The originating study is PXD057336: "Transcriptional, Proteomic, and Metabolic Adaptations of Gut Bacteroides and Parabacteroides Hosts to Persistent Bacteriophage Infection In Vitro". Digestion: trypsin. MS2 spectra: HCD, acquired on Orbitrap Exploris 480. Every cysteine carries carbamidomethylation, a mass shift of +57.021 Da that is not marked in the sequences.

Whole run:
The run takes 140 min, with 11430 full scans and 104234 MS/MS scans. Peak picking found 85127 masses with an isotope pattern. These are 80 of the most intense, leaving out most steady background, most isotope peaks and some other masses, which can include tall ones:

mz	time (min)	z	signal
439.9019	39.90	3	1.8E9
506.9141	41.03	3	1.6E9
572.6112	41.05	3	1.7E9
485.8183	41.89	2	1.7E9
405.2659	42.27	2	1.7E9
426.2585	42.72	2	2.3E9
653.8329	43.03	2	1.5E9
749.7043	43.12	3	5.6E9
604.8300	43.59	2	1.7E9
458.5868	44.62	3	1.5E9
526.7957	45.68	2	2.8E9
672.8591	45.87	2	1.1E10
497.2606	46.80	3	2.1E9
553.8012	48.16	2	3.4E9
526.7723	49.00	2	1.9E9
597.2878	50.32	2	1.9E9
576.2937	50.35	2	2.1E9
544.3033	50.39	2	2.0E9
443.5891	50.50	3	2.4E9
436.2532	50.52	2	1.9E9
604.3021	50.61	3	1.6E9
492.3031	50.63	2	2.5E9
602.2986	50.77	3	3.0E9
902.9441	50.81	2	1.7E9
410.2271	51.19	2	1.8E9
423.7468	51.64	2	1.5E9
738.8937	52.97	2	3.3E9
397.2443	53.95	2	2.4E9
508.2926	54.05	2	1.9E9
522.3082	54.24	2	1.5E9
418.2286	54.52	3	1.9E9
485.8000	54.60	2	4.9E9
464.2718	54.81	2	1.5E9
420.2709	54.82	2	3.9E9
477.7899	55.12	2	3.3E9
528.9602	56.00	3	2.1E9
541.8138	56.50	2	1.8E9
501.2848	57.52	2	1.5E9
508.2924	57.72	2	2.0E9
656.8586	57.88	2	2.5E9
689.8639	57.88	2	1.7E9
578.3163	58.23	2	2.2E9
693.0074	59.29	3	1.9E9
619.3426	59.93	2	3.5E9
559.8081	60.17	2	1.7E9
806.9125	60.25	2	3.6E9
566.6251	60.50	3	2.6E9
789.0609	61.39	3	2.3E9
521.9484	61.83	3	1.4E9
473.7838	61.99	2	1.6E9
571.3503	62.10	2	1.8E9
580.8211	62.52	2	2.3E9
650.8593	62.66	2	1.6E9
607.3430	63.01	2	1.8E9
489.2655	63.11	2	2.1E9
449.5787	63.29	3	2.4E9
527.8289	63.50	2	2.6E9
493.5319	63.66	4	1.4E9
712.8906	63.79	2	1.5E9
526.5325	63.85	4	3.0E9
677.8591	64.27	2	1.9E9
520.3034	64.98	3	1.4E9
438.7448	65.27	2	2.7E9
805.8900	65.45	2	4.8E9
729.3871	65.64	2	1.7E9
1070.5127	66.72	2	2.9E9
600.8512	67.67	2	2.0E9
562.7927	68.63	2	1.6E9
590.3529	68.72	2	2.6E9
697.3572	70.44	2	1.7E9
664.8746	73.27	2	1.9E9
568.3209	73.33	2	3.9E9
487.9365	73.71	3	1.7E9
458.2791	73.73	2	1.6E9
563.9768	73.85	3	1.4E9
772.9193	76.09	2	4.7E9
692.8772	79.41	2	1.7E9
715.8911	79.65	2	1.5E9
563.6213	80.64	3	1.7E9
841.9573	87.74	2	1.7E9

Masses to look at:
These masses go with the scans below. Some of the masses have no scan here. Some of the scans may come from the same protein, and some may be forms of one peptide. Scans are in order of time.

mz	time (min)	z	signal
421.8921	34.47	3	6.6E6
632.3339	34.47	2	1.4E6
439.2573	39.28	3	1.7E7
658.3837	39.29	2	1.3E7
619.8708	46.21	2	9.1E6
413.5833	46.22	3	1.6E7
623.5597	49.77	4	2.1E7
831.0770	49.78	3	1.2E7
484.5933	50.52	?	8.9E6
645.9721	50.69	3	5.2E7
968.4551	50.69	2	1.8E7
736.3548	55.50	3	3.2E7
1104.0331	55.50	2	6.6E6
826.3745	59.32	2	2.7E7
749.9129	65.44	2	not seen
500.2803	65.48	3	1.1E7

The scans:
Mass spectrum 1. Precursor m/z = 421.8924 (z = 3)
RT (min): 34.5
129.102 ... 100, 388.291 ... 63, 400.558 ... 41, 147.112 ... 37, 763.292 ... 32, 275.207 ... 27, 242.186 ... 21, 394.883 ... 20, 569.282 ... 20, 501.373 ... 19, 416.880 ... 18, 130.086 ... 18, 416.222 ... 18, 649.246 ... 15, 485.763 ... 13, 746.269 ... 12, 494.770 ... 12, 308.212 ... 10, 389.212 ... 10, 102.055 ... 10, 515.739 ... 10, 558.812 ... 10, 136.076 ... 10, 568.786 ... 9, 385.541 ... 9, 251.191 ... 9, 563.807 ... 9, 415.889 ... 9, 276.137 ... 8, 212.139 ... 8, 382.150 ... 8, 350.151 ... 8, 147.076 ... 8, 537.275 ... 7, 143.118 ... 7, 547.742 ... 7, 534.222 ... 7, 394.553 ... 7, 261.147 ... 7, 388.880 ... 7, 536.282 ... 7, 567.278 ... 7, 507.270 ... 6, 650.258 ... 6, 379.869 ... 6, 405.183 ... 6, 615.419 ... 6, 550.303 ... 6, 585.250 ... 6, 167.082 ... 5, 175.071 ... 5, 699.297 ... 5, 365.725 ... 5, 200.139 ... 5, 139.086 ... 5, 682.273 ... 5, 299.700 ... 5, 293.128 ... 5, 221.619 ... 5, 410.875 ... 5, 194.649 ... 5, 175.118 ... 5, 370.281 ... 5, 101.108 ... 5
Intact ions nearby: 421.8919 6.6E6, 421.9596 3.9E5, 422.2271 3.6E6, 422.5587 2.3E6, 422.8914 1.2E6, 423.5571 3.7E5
Candidates:
1. M[Oxidation]KEEDNILKK: secure, 99%
Labelled peaks: y1 147.11 | y2 275.21 | y3 388.29 | y3++ 194.65 | y4 501.37 | y4++ 251.19 | y5 615.42 | y5++ 308.21 | y6++ 365.73 | y8++ 494.77 | y9++ 558.81 | b2 276.14 | b3 405.18 | b4 534.22 | b5 649.25 | b6 763.29 | b6++ 382.15 | y1-H2O 129.10 | y1-NH3 130.09 | y3-H2O 370.28 | y5-NH3++ 299.70 | y8-H2O++ 485.76 | y9-NH3++ 550.30 | b2-CH4SO 212.14 | b5-CH4SO 585.25 | b6-CH4SO 699.30 | b6-NH3 746.27 | precursor-CH4SO+++ 400.56 | precursor-H2O+++ 415.89 | int. LK 242.19 | imm. K 101.11 | imm. E 102.06

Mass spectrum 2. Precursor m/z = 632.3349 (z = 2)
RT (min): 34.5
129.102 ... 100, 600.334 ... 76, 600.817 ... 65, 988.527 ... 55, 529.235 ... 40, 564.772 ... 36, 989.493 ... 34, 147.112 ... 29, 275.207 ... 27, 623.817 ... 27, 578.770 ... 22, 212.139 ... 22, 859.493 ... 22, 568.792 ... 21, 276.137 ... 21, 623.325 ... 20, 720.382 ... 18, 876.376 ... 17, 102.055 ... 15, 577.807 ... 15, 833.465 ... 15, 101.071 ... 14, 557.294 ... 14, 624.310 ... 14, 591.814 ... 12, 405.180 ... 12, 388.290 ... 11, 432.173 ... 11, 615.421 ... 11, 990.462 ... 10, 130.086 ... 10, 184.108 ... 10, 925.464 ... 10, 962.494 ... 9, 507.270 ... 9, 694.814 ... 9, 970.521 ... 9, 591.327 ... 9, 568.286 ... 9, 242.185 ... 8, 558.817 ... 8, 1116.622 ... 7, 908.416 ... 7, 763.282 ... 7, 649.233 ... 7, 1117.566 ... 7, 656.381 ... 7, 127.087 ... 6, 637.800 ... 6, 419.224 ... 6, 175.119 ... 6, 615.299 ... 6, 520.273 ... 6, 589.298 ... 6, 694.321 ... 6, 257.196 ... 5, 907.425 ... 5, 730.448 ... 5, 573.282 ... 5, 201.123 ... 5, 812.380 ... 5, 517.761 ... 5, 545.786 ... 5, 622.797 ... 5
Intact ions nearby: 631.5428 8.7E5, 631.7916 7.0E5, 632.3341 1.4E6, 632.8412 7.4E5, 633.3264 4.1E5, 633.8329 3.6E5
Same neutral mass as scan 1, in a different charge state and at about the same time. Shared peaks include scan 1's b2, b3, b6, y1, y2, y3, y5 and y9++.
Candidates:
1. M[Oxidation]KEEDNILKK: secure, 99%
Labelled peaks: y1 147.11 | y2 275.21 | y3 388.29 | y5 615.42 | y6 730.45 | y7 859.49 | y8 988.53 | y9 1116.62 | y9++ 558.82 | b2 276.14 | b3 405.18 | b6 763.28 | b7 876.38 | b9 1117.57 | y1-H2O 129.10 | y1-NH3 130.09 | y2-H2O 257.20 | y8-H2O 970.52 | b2-CH4SO 212.14 | b7-CH4SO 812.38 | b8-CH4SO 925.46 | precursor-CH4SO++ 600.33 | precursor-H2O++ 623.33 | precursor-NH3++ 623.82 | imm. E 102.06
Probable second peptide in the scan: SSQEINVGM[Oxidation]KR (2+), giving y1 175.12 | b4 432.17 | y4 507.27 | y6 720.38 | y7 833.47

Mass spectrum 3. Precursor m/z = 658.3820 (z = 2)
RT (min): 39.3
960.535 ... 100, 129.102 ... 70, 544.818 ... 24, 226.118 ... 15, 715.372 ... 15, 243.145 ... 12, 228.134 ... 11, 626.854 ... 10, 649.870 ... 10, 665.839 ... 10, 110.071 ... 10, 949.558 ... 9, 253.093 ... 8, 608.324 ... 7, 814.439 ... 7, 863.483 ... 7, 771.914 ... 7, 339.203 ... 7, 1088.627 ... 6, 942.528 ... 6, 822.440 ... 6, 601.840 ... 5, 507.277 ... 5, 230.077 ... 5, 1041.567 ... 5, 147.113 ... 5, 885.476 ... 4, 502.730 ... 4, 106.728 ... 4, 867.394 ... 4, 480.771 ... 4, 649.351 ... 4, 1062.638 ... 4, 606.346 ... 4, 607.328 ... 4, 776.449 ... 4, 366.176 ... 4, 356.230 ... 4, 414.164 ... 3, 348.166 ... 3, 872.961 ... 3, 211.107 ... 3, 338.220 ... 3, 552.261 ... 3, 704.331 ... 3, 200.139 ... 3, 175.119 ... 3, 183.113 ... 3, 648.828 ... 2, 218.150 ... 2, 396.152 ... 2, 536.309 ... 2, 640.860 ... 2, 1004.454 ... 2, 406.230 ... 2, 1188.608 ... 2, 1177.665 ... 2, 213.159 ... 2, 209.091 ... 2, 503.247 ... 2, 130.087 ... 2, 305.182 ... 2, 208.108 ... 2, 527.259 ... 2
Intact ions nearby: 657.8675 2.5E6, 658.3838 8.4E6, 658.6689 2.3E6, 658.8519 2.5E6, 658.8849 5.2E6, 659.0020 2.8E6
Candidates:
1. LNKPSGIVTTSAK: secure, 99%
Labelled peaks: y1 147.11 | y2 218.15 | y3 305.18 | y4 406.23 | y5 507.28 | y6 606.35 | y8 776.45 | y9 863.48 | y10 960.54 | y10++ 480.77 | y11 1088.63 | y11++ 544.82 | y12++ 601.84 | b2 228.13 | b3 356.23 | y1-H2O 129.10 | y1-NH3 130.09 | y10-H2O 942.53 | y11-NH3++ 536.31 | b2-NH3 211.11 | b3-H2O 338.22 | b3-NH3 339.20 | a2 200.14 | precursor-NH3++ 649.87 | int. IV 213.16 | int. NK 243.15
Probable second peptide in the scan: KM[Oxidation]GVAPTISGPSR (2+), giving y1 175.12 | y8 814.44 | y9 885.48 | y11 1041.57 | y12 1188.61

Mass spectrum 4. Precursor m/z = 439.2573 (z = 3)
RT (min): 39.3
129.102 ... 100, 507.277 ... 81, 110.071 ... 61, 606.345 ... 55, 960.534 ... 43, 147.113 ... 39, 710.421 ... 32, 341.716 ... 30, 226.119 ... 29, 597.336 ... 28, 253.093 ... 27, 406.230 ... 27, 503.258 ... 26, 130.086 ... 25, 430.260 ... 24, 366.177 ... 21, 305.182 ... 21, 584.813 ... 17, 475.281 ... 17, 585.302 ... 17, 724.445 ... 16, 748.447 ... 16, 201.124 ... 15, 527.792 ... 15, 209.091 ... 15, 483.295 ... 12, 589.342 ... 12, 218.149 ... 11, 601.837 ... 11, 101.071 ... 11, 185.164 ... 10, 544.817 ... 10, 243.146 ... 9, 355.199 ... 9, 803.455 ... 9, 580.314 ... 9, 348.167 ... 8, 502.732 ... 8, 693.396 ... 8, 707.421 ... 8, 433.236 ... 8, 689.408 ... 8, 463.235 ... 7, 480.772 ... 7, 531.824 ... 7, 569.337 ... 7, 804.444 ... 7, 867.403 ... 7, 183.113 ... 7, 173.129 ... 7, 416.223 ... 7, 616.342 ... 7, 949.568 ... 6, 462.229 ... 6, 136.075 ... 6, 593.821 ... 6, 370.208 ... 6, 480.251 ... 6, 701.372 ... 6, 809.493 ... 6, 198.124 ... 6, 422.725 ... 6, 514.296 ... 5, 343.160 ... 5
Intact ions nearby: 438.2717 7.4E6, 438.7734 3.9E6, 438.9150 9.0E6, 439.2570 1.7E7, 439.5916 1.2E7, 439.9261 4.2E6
Same neutral mass as scan 3, at another charge and at about the same time. The peaks in common include that scan's y3, y4, y5, y6, y10, y10++, y11++ and y12++.
Candidates:
1. LNKPSGIVTTSAK: secure, 99%
Labelled peaks: y1 147.11 | y2 218.15 | y3 305.18 | y4 406.23 | y5 507.28 | y6 606.35 | y10 960.53 | y10++ 480.77 | y11++ 544.82 | y12++ 601.84 | b6 597.34 | b7 710.42 | b8 809.49 | y1-H2O 129.10 | y1-NH3 130.09 | y2-NH3 201.12 | b6-NH3 580.31 | b7-NH3 693.40 | a6 569.34 | int. PSGI 355.20 | int. KPSG 370.21

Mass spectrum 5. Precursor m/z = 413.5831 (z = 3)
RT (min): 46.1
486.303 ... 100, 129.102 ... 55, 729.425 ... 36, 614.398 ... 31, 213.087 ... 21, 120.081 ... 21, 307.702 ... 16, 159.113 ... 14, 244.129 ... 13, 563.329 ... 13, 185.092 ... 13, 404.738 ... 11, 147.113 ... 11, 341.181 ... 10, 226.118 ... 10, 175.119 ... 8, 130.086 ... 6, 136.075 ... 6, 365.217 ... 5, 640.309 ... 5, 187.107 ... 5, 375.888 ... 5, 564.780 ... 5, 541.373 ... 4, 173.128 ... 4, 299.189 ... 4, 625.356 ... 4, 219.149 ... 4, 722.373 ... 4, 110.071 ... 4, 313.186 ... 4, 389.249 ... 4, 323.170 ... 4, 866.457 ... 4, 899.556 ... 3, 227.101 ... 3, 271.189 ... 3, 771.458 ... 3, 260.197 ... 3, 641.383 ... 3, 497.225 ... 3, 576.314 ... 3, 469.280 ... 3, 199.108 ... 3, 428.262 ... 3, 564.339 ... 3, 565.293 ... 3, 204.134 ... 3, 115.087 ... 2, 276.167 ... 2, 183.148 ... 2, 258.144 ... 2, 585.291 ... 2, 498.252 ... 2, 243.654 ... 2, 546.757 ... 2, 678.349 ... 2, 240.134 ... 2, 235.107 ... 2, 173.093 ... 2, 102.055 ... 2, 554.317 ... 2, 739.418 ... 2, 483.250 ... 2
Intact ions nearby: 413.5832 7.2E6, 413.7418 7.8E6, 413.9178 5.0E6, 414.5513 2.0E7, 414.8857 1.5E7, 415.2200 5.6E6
Candidates:
1. LPEKETPAIIK: probable, 90%
Labelled peaks: y1 147.11 | y2 260.20 | y5 541.37 | y5++ 271.19 | y7 771.46 | y8 899.56 | y10++ 563.33 | y10+++ 375.89 | b8 866.46 | y1-H2O 129.10 | y1-NH3 130.09 | a2 183.15 | imm. E 102.06

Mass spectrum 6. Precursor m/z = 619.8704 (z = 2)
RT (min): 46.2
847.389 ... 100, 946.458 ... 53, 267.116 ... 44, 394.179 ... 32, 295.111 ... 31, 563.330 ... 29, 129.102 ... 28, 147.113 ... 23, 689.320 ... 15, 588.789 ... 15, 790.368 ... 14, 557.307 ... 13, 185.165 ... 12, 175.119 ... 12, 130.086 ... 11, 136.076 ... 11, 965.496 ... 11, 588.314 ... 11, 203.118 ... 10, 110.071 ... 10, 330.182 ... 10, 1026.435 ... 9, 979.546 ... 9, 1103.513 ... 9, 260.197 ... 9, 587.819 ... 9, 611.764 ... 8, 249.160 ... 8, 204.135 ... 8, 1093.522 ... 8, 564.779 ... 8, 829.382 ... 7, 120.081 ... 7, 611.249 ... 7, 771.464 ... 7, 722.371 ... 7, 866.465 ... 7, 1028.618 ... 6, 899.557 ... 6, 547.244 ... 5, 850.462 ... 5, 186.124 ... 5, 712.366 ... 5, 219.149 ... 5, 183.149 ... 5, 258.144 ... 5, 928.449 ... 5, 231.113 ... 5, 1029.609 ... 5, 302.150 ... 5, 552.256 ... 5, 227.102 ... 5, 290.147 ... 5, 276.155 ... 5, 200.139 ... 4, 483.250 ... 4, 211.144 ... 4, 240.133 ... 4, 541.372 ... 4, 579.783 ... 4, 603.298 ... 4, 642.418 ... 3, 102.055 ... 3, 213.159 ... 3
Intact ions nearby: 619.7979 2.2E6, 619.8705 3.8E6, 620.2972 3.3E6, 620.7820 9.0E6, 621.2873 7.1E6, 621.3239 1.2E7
Same neutral mass as scan 5, in a different charge state and at about the same time. Shared peaks include scan 5's b8, y1, y2, y5, y7, y8 and y10++.
Candidates:
1. LPEKETPAIIK: secure, 99%
Labelled peaks: y1 147.11 | y2 260.20 | y5 541.37 | y6 642.42 | y7 771.46 | y8 899.56 | y10++ 563.33 | b2 211.14 | b8 866.47 | b9 979.55 | y1-H2O 129.10 | y1-NH3 130.09 | a2 183.15 | imm. E 102.06
Probable second peptide in the scan: M[Oxidation]FVGTAAQEDR (2+), giving y1 175.12 | y2 290.15 | b2 295.11 | b3 394.18 | y4 547.24 | y6 689.32 | y7 790.37 | y8 847.39 | y9 946.46 | y10 1093.52

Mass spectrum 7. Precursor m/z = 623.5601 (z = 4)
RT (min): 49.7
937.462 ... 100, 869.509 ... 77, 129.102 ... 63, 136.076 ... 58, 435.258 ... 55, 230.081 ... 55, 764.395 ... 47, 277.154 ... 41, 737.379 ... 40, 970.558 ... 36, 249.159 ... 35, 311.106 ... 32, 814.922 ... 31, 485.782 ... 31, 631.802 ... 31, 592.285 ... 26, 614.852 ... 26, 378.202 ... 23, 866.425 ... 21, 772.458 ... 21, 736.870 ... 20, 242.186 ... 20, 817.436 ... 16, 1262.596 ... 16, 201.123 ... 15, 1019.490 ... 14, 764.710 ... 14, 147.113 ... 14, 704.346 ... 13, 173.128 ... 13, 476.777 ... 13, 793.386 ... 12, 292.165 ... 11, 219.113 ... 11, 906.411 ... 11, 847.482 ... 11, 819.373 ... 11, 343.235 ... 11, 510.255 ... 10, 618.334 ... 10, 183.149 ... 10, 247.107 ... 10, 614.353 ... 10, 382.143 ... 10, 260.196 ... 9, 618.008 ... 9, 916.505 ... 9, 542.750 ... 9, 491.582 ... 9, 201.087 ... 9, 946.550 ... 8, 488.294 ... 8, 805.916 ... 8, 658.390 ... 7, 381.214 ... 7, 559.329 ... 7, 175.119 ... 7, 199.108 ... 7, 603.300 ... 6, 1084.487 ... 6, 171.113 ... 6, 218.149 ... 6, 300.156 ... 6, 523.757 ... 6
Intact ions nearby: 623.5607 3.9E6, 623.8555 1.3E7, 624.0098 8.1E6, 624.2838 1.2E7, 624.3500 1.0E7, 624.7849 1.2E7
Candidates:
1. LSAAGRGEYNPITDNDSELGKQR: probable, 90%
Labelled peaks: y1 175.12 | y4 488.29 | y11 1262.60 | y11++ 631.80 | y13++ 736.87 | y13+++ 491.58 | y22+++ 793.39 | b2 201.12 | b10 1019.49 | y15-H2O++ 866.43 | a2 173.13 | imm. Y 136.08
Probable second peptide in the scan: YM[Oxidation]AEGAVEYAK (2+), giving y1 147.11 | y2 218.15 | b2 311.11 | y3 381.21 | b3 382.14 | y4 510.26 | y7 737.38 | y9 937.46

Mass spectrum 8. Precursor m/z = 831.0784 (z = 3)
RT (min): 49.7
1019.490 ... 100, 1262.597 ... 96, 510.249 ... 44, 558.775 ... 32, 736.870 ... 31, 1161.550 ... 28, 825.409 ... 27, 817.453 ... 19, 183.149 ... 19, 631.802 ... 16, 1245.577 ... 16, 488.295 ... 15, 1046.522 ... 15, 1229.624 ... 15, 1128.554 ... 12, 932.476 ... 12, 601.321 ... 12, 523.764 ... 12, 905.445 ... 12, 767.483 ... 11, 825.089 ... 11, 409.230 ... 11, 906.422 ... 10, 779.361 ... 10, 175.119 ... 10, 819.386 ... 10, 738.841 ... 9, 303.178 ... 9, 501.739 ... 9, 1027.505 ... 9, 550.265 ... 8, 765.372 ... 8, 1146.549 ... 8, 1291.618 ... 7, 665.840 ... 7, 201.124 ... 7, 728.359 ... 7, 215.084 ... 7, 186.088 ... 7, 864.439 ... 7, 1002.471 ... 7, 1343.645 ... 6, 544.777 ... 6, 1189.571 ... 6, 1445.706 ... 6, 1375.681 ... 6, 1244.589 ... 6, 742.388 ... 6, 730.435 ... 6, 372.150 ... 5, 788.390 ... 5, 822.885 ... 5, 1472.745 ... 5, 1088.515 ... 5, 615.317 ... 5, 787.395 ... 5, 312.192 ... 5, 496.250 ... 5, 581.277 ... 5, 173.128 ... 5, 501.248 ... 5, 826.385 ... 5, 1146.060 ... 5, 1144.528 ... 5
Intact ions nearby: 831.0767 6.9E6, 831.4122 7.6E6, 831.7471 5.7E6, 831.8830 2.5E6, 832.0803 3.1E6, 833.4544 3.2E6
Same neutral mass as scan 7, in a different charge state and at about the same time. Shared peaks include that scan's b2, b10, y1, y4, y11, y11++ and y13++.
Candidates:
1. LSAAGRGEYNPITDNDSELGKQR: secure, 99%
Labelled peaks: y1 175.12 | y2 303.18 | y4 488.30 | y7 817.45 | y7++ 409.23 | y8 932.48 | y9 1046.52 | y9++ 523.76 | y10 1161.55 | y10++ 581.28 | y11 1262.60 | y11++ 631.80 | y12 1375.68 | y13 1472.75 | y13++ 736.87 | y21++ 1146.06 | y22++ 1189.57 | b2 201.12 | b8 742.39 | b9 905.45 | b10 1019.49 | b10++ 510.25 | b11++ 558.78 | b12 1229.62 | b12++ 615.32 | b13++ 665.84 | b14 1445.71 | b19++ 1002.47 | y10-NH3 1144.53 | y11-H2O 1244.59 | y11-NH3 1245.58 | y13-NH3++ 728.36 | b10-H2O++ 501.25 | b10-NH3++ 501.74 | b11-NH3++ 550.27 | a2 173.13 | precursor-NH3+++ 825.41 | int. PIT 312.19

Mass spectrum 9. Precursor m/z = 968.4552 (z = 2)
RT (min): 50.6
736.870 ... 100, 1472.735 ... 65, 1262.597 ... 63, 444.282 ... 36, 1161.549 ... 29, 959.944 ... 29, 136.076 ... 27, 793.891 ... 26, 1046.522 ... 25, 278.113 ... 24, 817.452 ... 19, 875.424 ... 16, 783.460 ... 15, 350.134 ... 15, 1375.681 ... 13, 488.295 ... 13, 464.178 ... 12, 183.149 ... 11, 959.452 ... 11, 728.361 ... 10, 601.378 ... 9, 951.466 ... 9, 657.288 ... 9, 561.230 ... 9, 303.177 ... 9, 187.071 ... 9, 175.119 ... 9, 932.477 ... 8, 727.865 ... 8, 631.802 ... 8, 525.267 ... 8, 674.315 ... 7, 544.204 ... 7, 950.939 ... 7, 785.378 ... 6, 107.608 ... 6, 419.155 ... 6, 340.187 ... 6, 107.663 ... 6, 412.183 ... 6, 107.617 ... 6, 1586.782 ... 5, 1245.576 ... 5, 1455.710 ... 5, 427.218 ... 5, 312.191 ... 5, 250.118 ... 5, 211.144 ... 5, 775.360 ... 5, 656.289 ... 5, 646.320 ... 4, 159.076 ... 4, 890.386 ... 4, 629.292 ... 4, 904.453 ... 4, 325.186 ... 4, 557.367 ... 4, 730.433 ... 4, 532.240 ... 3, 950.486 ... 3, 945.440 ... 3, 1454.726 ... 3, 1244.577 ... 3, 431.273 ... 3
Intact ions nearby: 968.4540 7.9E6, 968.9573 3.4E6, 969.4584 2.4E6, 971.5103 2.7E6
Compared with scan 7, this peptide measures about 555.32 Da lighter. Recurring here: scan 7's y1, y4, y11, y11++ and y13++. Moved by the same mass: scan 7's b10 to 464.18 (b4 here).
Candidates:
1. GEYNPITDNDSELGKQR: secure, 99%
Labelled peaks: y1 175.12 | y2 303.18 | y3 431.27 | y4 488.30 | y5 601.38 | y7 817.45 | y8 932.48 | y9 1046.52 | y10 1161.55 | y11 1262.60 | y11++ 631.80 | y12 1375.68 | y13 1472.74 | y13++ 736.87 | y14 1586.78 | y14++ 793.89 | y15++ 875.42 | b2 187.07 | b3 350.13 | b4 464.18 | b5 561.23 | b6 674.32 | b7 775.36 | b8 890.39 | y11-H2O 1244.58 | y11-NH3 1245.58 | y13-H2O 1454.73 | y13-NH3 1455.71 | y13-H2O++ 727.87 | y13-NH3++ 728.36 | y14-NH3++ 785.38 | b5-NH3 544.20 | b6-NH3 657.29 | a2 159.08 | a6 646.32 | precursor-H2O++ 959.45 | precursor-NH3++ 959.94 | int. PI-CO 183.15 | int. PI 211.14 | int. YN-CO 250.12 | int. YN 278.11 | int. PIT 312.19 | int. NPI 325.19 | int. PITD 427.22 | int. PITDND 656.29 | imm. Y 136.08

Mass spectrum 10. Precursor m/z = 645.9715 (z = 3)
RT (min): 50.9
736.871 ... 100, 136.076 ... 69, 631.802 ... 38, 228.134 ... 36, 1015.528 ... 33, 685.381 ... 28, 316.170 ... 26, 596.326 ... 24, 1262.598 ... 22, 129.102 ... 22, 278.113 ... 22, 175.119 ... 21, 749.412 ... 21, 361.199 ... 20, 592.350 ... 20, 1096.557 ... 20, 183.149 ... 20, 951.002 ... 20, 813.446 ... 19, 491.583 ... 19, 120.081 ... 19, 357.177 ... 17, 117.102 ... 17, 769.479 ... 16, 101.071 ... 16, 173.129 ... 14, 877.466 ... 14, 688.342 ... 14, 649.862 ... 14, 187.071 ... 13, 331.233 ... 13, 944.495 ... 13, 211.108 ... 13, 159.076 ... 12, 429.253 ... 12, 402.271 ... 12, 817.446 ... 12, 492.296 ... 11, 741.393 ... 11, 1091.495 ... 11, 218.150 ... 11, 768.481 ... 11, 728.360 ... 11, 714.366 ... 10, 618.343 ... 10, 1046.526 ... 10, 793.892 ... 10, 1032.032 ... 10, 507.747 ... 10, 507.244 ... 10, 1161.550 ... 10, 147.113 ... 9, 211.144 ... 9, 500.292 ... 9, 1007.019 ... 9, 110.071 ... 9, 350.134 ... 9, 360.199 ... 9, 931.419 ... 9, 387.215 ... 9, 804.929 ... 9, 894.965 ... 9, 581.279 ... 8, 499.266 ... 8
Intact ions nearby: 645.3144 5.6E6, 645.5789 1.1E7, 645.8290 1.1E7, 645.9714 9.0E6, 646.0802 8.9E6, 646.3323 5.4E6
Same neutral mass as scan 9, in a different charge state and at about the same time. Shared peaks include that scan's y1, y7, y9, y10, y11, y11++, y13++ and y14++.
Candidates:
1. GEYNPITDNDSELGKQR: secure, 98%
Labelled peaks: y1 175.12 | y7 817.45 | y9 1046.53 | y10 1161.55 | y10++ 581.28 | y11 1262.60 | y11++ 631.80 | y12++ 688.34 | y13++ 736.87 | y14++ 793.89 | b2 187.07 | b3 350.13 | y13-NH3++ 728.36 | a2 159.08 | imm. Q 101.07 | imm. Y 136.08

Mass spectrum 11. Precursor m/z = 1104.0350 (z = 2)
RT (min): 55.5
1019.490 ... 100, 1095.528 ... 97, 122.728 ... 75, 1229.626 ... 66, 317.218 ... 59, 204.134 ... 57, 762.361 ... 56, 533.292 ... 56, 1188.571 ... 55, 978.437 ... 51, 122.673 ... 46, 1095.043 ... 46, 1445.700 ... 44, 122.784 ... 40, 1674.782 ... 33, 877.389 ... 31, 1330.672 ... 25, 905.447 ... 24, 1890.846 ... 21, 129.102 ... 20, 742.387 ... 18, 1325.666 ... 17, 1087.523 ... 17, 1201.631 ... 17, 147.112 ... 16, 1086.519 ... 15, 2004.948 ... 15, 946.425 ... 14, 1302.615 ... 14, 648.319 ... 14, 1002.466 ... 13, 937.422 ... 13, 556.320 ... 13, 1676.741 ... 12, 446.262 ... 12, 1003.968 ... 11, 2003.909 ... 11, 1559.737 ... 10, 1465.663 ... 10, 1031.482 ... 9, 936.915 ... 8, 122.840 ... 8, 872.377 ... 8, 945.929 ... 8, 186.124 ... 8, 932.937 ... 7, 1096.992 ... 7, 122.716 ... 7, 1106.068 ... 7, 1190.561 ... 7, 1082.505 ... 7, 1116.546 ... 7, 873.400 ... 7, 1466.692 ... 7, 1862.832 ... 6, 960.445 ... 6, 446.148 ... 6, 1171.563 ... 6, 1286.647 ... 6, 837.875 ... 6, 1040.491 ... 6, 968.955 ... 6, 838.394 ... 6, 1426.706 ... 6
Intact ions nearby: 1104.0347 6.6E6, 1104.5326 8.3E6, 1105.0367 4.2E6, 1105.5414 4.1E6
Against scan 7, the neutral mass is about 284.16 Da lighter. The peaks in common include that scan's b10. Moved by the same mass: scan 7's y4 to 204.13 (y2 here), y11 to 978.44 (y9 here).
Candidates:
1. LSAAGRGEYNPITDNDSELGK: secure, 99%
Labelled peaks: y1 147.11 | y2 204.13 | y3 317.22 | y4 446.26 | y5 533.29 | y6 648.32 | y7 762.36 | y8 877.39 | y9 978.44 | y11 1188.57 | y12 1302.62 | y17++ 932.94 | y19++ 1003.97 | b6 556.32 | b8 742.39 | b9 905.45 | b10 1019.49 | b11 1116.55 | b12 1229.63 | b13 1330.67 | b14 1445.70 | b15 1559.74 | b16 1674.78 | b18 1890.85 | b18++ 945.93 | b19++ 1002.47 | y1-H2O 129.10 | y2-H2O 186.12 | b18-H2O++ 936.92 | a12 1201.63 | precursor-NH3++ 1095.53 | int. TDND 446.15 | b18-H2O++ iso1 937.42 | b18++ iso1 946.43

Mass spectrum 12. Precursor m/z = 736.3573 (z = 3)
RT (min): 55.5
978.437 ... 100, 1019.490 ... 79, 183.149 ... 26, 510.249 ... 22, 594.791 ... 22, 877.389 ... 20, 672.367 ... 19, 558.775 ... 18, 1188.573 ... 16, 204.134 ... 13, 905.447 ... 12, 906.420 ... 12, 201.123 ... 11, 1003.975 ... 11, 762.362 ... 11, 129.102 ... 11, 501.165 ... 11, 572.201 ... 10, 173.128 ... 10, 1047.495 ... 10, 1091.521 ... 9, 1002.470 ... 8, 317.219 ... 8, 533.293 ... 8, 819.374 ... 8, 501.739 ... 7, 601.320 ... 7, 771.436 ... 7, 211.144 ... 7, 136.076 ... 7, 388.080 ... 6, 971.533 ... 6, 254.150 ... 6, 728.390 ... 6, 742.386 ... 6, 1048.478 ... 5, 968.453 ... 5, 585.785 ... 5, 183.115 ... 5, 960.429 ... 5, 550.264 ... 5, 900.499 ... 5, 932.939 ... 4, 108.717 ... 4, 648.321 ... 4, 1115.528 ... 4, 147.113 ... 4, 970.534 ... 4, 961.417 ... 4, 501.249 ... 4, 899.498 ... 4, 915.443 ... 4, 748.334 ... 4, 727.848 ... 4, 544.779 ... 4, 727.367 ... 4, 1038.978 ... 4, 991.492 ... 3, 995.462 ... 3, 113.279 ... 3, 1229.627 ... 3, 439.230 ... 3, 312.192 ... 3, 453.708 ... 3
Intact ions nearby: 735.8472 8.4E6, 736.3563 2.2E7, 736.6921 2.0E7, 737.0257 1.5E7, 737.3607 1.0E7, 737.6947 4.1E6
The same neutral mass as scan 11, at another charge and at about the same time. Recurring here: that scan's y5, y6, y7, y8, y9, y11, y17++ and y19++.
Candidates:
1. LSAAGRGEYNPITDNDSELGK: secure, 99%
Labelled peaks: y1 147.11 | y2 204.13 | y3 317.22 | y5 533.29 | y6 648.32 | y7 762.36 | y8 877.39 | y9 978.44 | y10 1091.52 | y11 1188.57 | y11++ 594.79 | y17++ 932.94 | y18++ 968.45 | y19++ 1003.98 | y20++ 1047.50 | b2 201.12 | b8 742.39 | b9 905.45 | b10 1019.49 | b10++ 510.25 | b11++ 558.78 | b12 1229.63 | b19++ 1002.47 | y1-H2O 129.10 | y9-H2O 960.43 | y9-NH3 961.42 | y11-H2O++ 585.79 | y19-NH3++ 995.46 | y20-NH3++ 1038.98 | b2-H2O 183.12 | b3-H2O 254.15 | b10-H2O++ 501.25 | b10-NH3++ 501.74 | b11-NH3++ 550.26 | a2 173.13 | a10 991.49 | int. PI-CO 183.15 | int. PI 211.14 | int. PIT 312.19 | imm. Y 136.08

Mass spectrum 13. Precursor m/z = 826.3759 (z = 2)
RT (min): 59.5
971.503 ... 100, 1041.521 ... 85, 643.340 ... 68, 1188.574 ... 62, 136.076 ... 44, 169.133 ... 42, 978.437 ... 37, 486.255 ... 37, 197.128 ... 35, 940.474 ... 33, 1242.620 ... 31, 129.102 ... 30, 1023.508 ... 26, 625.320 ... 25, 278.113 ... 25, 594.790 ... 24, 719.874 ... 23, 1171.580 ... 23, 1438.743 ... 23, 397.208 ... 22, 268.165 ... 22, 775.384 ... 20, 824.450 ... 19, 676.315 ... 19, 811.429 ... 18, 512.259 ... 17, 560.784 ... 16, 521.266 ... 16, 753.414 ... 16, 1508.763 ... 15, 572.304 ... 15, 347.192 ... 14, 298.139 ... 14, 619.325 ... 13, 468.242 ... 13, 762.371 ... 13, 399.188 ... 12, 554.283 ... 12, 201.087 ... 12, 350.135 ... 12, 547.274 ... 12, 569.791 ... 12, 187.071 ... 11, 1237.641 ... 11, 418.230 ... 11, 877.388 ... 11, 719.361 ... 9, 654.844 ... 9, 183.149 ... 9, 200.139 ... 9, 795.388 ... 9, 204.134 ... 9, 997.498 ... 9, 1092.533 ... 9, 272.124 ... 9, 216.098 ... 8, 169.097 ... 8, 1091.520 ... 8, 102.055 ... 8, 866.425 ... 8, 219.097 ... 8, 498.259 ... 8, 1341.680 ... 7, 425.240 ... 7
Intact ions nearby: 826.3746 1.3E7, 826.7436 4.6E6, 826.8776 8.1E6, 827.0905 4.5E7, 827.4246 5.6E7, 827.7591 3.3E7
Against scan 10, this peptide measures about 284.16 Da lighter. The peaks in common include that scan's b2 and b3. Shifted by that mass, divided by the ion's charge: that scan's y10 to 877.39 (y8 here), y11 to 978.44 (y9 here), y13++ to 594.79 (y11++ here).
Candidates:
1. GEYNPITDNDSELGK: secure, 99%
Labelled peaks: y2 204.13 | y8 877.39 | y9 978.44 | y10 1091.52 | y11 1188.57 | y11++ 594.79 | b2 187.07 | b3 350.14 | y1-H2O 129.10 | imm. E 102.06 | imm. Y 136.08
Probable second peptide in the scan: KATEAAAPAETPVAEAPVVEEAKAE (3+), giving b2 200.14 | y2 219.10 | y3 347.19 | y4 418.23 | y5 547.27 | b6 572.30 | b7 643.34 | y6 676.32 | y7 775.38 | b9 811.43 | b10 940.47 | y9 971.50 | b11 1041.52 | y11 1171.58 | b13 1237.64 | y12 1242.62 | y13 1341.68 | y14 1438.74 | b16 1508.76

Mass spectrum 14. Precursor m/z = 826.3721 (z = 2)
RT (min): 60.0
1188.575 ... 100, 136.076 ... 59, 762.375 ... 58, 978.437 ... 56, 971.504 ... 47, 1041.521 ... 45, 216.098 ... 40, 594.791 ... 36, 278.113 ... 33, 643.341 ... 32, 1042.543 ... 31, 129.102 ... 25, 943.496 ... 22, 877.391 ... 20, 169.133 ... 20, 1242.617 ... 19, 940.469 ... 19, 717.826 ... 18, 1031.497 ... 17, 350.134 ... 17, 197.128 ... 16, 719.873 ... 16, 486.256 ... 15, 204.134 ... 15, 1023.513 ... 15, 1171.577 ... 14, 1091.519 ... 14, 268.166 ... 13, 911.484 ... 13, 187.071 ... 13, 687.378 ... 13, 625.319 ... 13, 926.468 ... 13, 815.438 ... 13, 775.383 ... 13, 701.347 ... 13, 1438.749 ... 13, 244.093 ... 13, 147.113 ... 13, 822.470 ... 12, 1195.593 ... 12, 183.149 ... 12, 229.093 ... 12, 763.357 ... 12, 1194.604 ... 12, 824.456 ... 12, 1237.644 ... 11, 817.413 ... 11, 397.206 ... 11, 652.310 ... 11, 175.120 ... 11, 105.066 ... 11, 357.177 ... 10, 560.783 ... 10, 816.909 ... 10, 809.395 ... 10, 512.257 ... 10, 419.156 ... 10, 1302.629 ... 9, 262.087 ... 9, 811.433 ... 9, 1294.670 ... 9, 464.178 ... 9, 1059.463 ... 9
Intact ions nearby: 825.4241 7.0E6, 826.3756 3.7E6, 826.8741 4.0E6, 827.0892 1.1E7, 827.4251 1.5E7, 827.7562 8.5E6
Same precursor as scan 13 and at about the same time. Recurring here: scan 13's b2, b3, y2, y8, y9, y10, y11 and y11++.
Candidates:
1. GEYNPITDNDSELGK: secure, 99%
Labelled peaks: y1 147.11 | y2 204.13 | y8 877.39 | y9 978.44 | y10 1091.52 | y11 1188.58 | y11++ 594.79 | b2 187.07 | b3 350.13 | b4 464.18 | y1-H2O 129.10 | imm. Y 136.08
Probable second peptide in the scan: KATEAAAPAETPVAEAPVVEEAKAE (3+), giving b7 643.34 | y7 775.38 | b9 811.43 | b10 940.47 | y9 971.50 | b11 1041.52 | y10 1042.54 | y11 1171.58 | b13 1237.64 | y12 1242.62 | y14 1438.75

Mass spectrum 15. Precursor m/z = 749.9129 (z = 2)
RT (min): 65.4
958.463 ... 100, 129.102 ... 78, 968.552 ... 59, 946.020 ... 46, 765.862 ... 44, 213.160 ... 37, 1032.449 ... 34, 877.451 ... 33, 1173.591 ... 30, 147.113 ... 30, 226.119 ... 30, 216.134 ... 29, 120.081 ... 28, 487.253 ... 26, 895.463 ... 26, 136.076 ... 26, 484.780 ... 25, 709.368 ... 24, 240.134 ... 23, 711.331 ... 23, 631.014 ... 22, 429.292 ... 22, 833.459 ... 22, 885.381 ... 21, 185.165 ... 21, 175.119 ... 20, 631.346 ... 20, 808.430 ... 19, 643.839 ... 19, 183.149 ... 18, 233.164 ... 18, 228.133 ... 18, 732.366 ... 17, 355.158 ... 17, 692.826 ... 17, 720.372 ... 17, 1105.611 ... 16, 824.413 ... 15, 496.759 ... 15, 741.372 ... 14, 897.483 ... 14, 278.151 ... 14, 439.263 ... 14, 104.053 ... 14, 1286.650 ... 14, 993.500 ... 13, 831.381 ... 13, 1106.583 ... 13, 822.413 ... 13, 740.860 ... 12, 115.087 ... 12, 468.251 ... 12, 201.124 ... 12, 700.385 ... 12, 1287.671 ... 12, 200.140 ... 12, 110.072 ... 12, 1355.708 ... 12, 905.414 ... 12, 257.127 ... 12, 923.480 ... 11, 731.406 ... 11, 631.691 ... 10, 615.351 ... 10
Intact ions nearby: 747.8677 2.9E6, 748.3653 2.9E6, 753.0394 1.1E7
Candidates:
1. VLISKPELEWER: probable, 90%
Labelled peaks: y1 175.12 | y5 732.37 | y7 958.46 | y9 1173.59 | y10++ 643.84 | y11++ 700.39 | b2 213.16 | a2 185.17

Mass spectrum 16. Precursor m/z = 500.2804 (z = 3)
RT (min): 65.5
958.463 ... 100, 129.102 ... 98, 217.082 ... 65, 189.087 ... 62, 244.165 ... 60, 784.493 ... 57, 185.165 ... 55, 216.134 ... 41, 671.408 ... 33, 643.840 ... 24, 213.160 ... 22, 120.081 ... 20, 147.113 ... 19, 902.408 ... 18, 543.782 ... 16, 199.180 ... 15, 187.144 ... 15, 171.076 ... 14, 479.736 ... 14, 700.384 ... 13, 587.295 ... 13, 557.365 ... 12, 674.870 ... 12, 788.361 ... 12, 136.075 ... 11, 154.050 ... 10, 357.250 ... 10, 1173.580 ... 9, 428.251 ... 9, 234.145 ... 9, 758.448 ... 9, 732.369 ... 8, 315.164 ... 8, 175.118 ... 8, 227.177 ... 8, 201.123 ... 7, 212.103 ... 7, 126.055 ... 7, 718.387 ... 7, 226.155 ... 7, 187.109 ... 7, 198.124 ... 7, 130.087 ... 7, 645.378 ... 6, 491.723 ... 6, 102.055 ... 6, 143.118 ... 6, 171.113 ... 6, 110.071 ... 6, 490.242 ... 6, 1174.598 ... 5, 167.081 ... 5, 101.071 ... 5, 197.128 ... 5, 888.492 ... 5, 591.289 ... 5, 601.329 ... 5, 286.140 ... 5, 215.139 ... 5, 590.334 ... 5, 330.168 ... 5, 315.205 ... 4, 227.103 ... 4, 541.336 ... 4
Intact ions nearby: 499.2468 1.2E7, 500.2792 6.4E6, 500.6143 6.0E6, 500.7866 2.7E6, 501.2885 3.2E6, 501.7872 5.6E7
The same neutral mass as scan 15, in a different charge state and at about the same time. Shared peaks include scan 15's b2, y1, y5, y7, y9, y10++ and y11++.
Candidates:
1. VLISKPELEWER: secure, 99%
Labelled peaks: y1 175.12 | y3 490.24 | y5 732.37 | y7 958.46 | y7++ 479.74 | y8++ 543.78 | y9 1173.58 | y9++ 587.30 | y10++ 643.84 | y11++ 700.38 | b2 213.16 | a2 185.17 | imm. E 102.06
Probable second peptide in the scan: SELNSLLPK (2+), giving y1 147.11 | b2 217.08 | y2 244.17 | b3 330.17 | y3 357.25 | y5 557.37 | y6 671.41 | y7 784.49

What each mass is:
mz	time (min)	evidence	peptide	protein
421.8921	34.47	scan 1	M[Oxidation]KEEDNILKK	Uncharacterized protein (A0A6N2WLY3)
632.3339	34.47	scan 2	M[Oxidation]KEEDNILKK	Uncharacterized protein (A0A6N2WLY3)
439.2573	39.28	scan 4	LNKPSGIVTTSAK	Extracellular exo-alpha-(1->5)-L-arabinofuranosidase (A0A6N2TQG4)
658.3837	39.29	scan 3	LNKPSGIVTTSAK	Extracellular exo-alpha-(1->5)-L-arabinofuranosidase (A0A6N2TQG4)
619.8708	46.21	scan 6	LPEKETPAIIK	Uncharacterized protein (A0A6N2WLY3)
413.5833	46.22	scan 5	LPEKETPAIIK	Uncharacterized protein (A0A6N2WLY3)
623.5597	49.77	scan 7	LSAAGRGEYNPITDNDSELGKQR	OmpA-like domain-containing protein (A0AAQ0LKJ0)
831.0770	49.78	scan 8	LSAAGRGEYNPITDNDSELGKQR	OmpA-like domain-containing protein (A0AAQ0LKJ0)
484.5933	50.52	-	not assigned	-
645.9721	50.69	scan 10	GEYNPITDNDSELGKQR	OmpA-like domain-containing protein (A0AAQ0LKJ0)
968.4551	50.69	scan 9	GEYNPITDNDSELGKQR	OmpA-like domain-containing protein (A0AAQ0LKJ0)
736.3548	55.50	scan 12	LSAAGRGEYNPITDNDSELGK	OmpA-like domain-containing protein (A0AAQ0LKJ0)
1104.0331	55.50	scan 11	LSAAGRGEYNPITDNDSELGK	OmpA-like domain-containing protein (A0AAQ0LKJ0)
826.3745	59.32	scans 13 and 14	GEYNPITDNDSELGK	OmpA-like domain-containing protein (A0AAQ0LKJ0)
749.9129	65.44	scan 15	VLISKPELEWER	Extracellular exo-alpha-(1->5)-L-arabinofuranosidase (A0A6N2TQG4)
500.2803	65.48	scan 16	VLISKPELEWER	Extracellular exo-alpha-(1->5)-L-arabinofuranosidase (A0A6N2TQG4)

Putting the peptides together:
- Scans 1, 2, 5 and 6: 2 peptides of Uncharacterized protein (BILFYP9_03590, A0A6N2WLY3, Bacteroides intestinalis). These scans cover residues 1-10 and 35-45 of its 124 residues.
- Scans 3, 4, 15 and 16: 2 peptides of Extracellular exo-alpha-(1->5)-L-arabinofuranosidase (BILFYP9_01627, A0A6N2TQG4, Bacteroides intestinalis). These scans cover residues 208-219 and 363-375 of its 375 residues.
- Scans 7, 8, 9, 10, 11, 12, 13 and 14: 4 peptides of OmpA-like domain-containing protein (DWX27_17650, A0AAQ0LKJ0, Bacteroides intestinalis). These scans cover residues 245-267 of its 299 residues.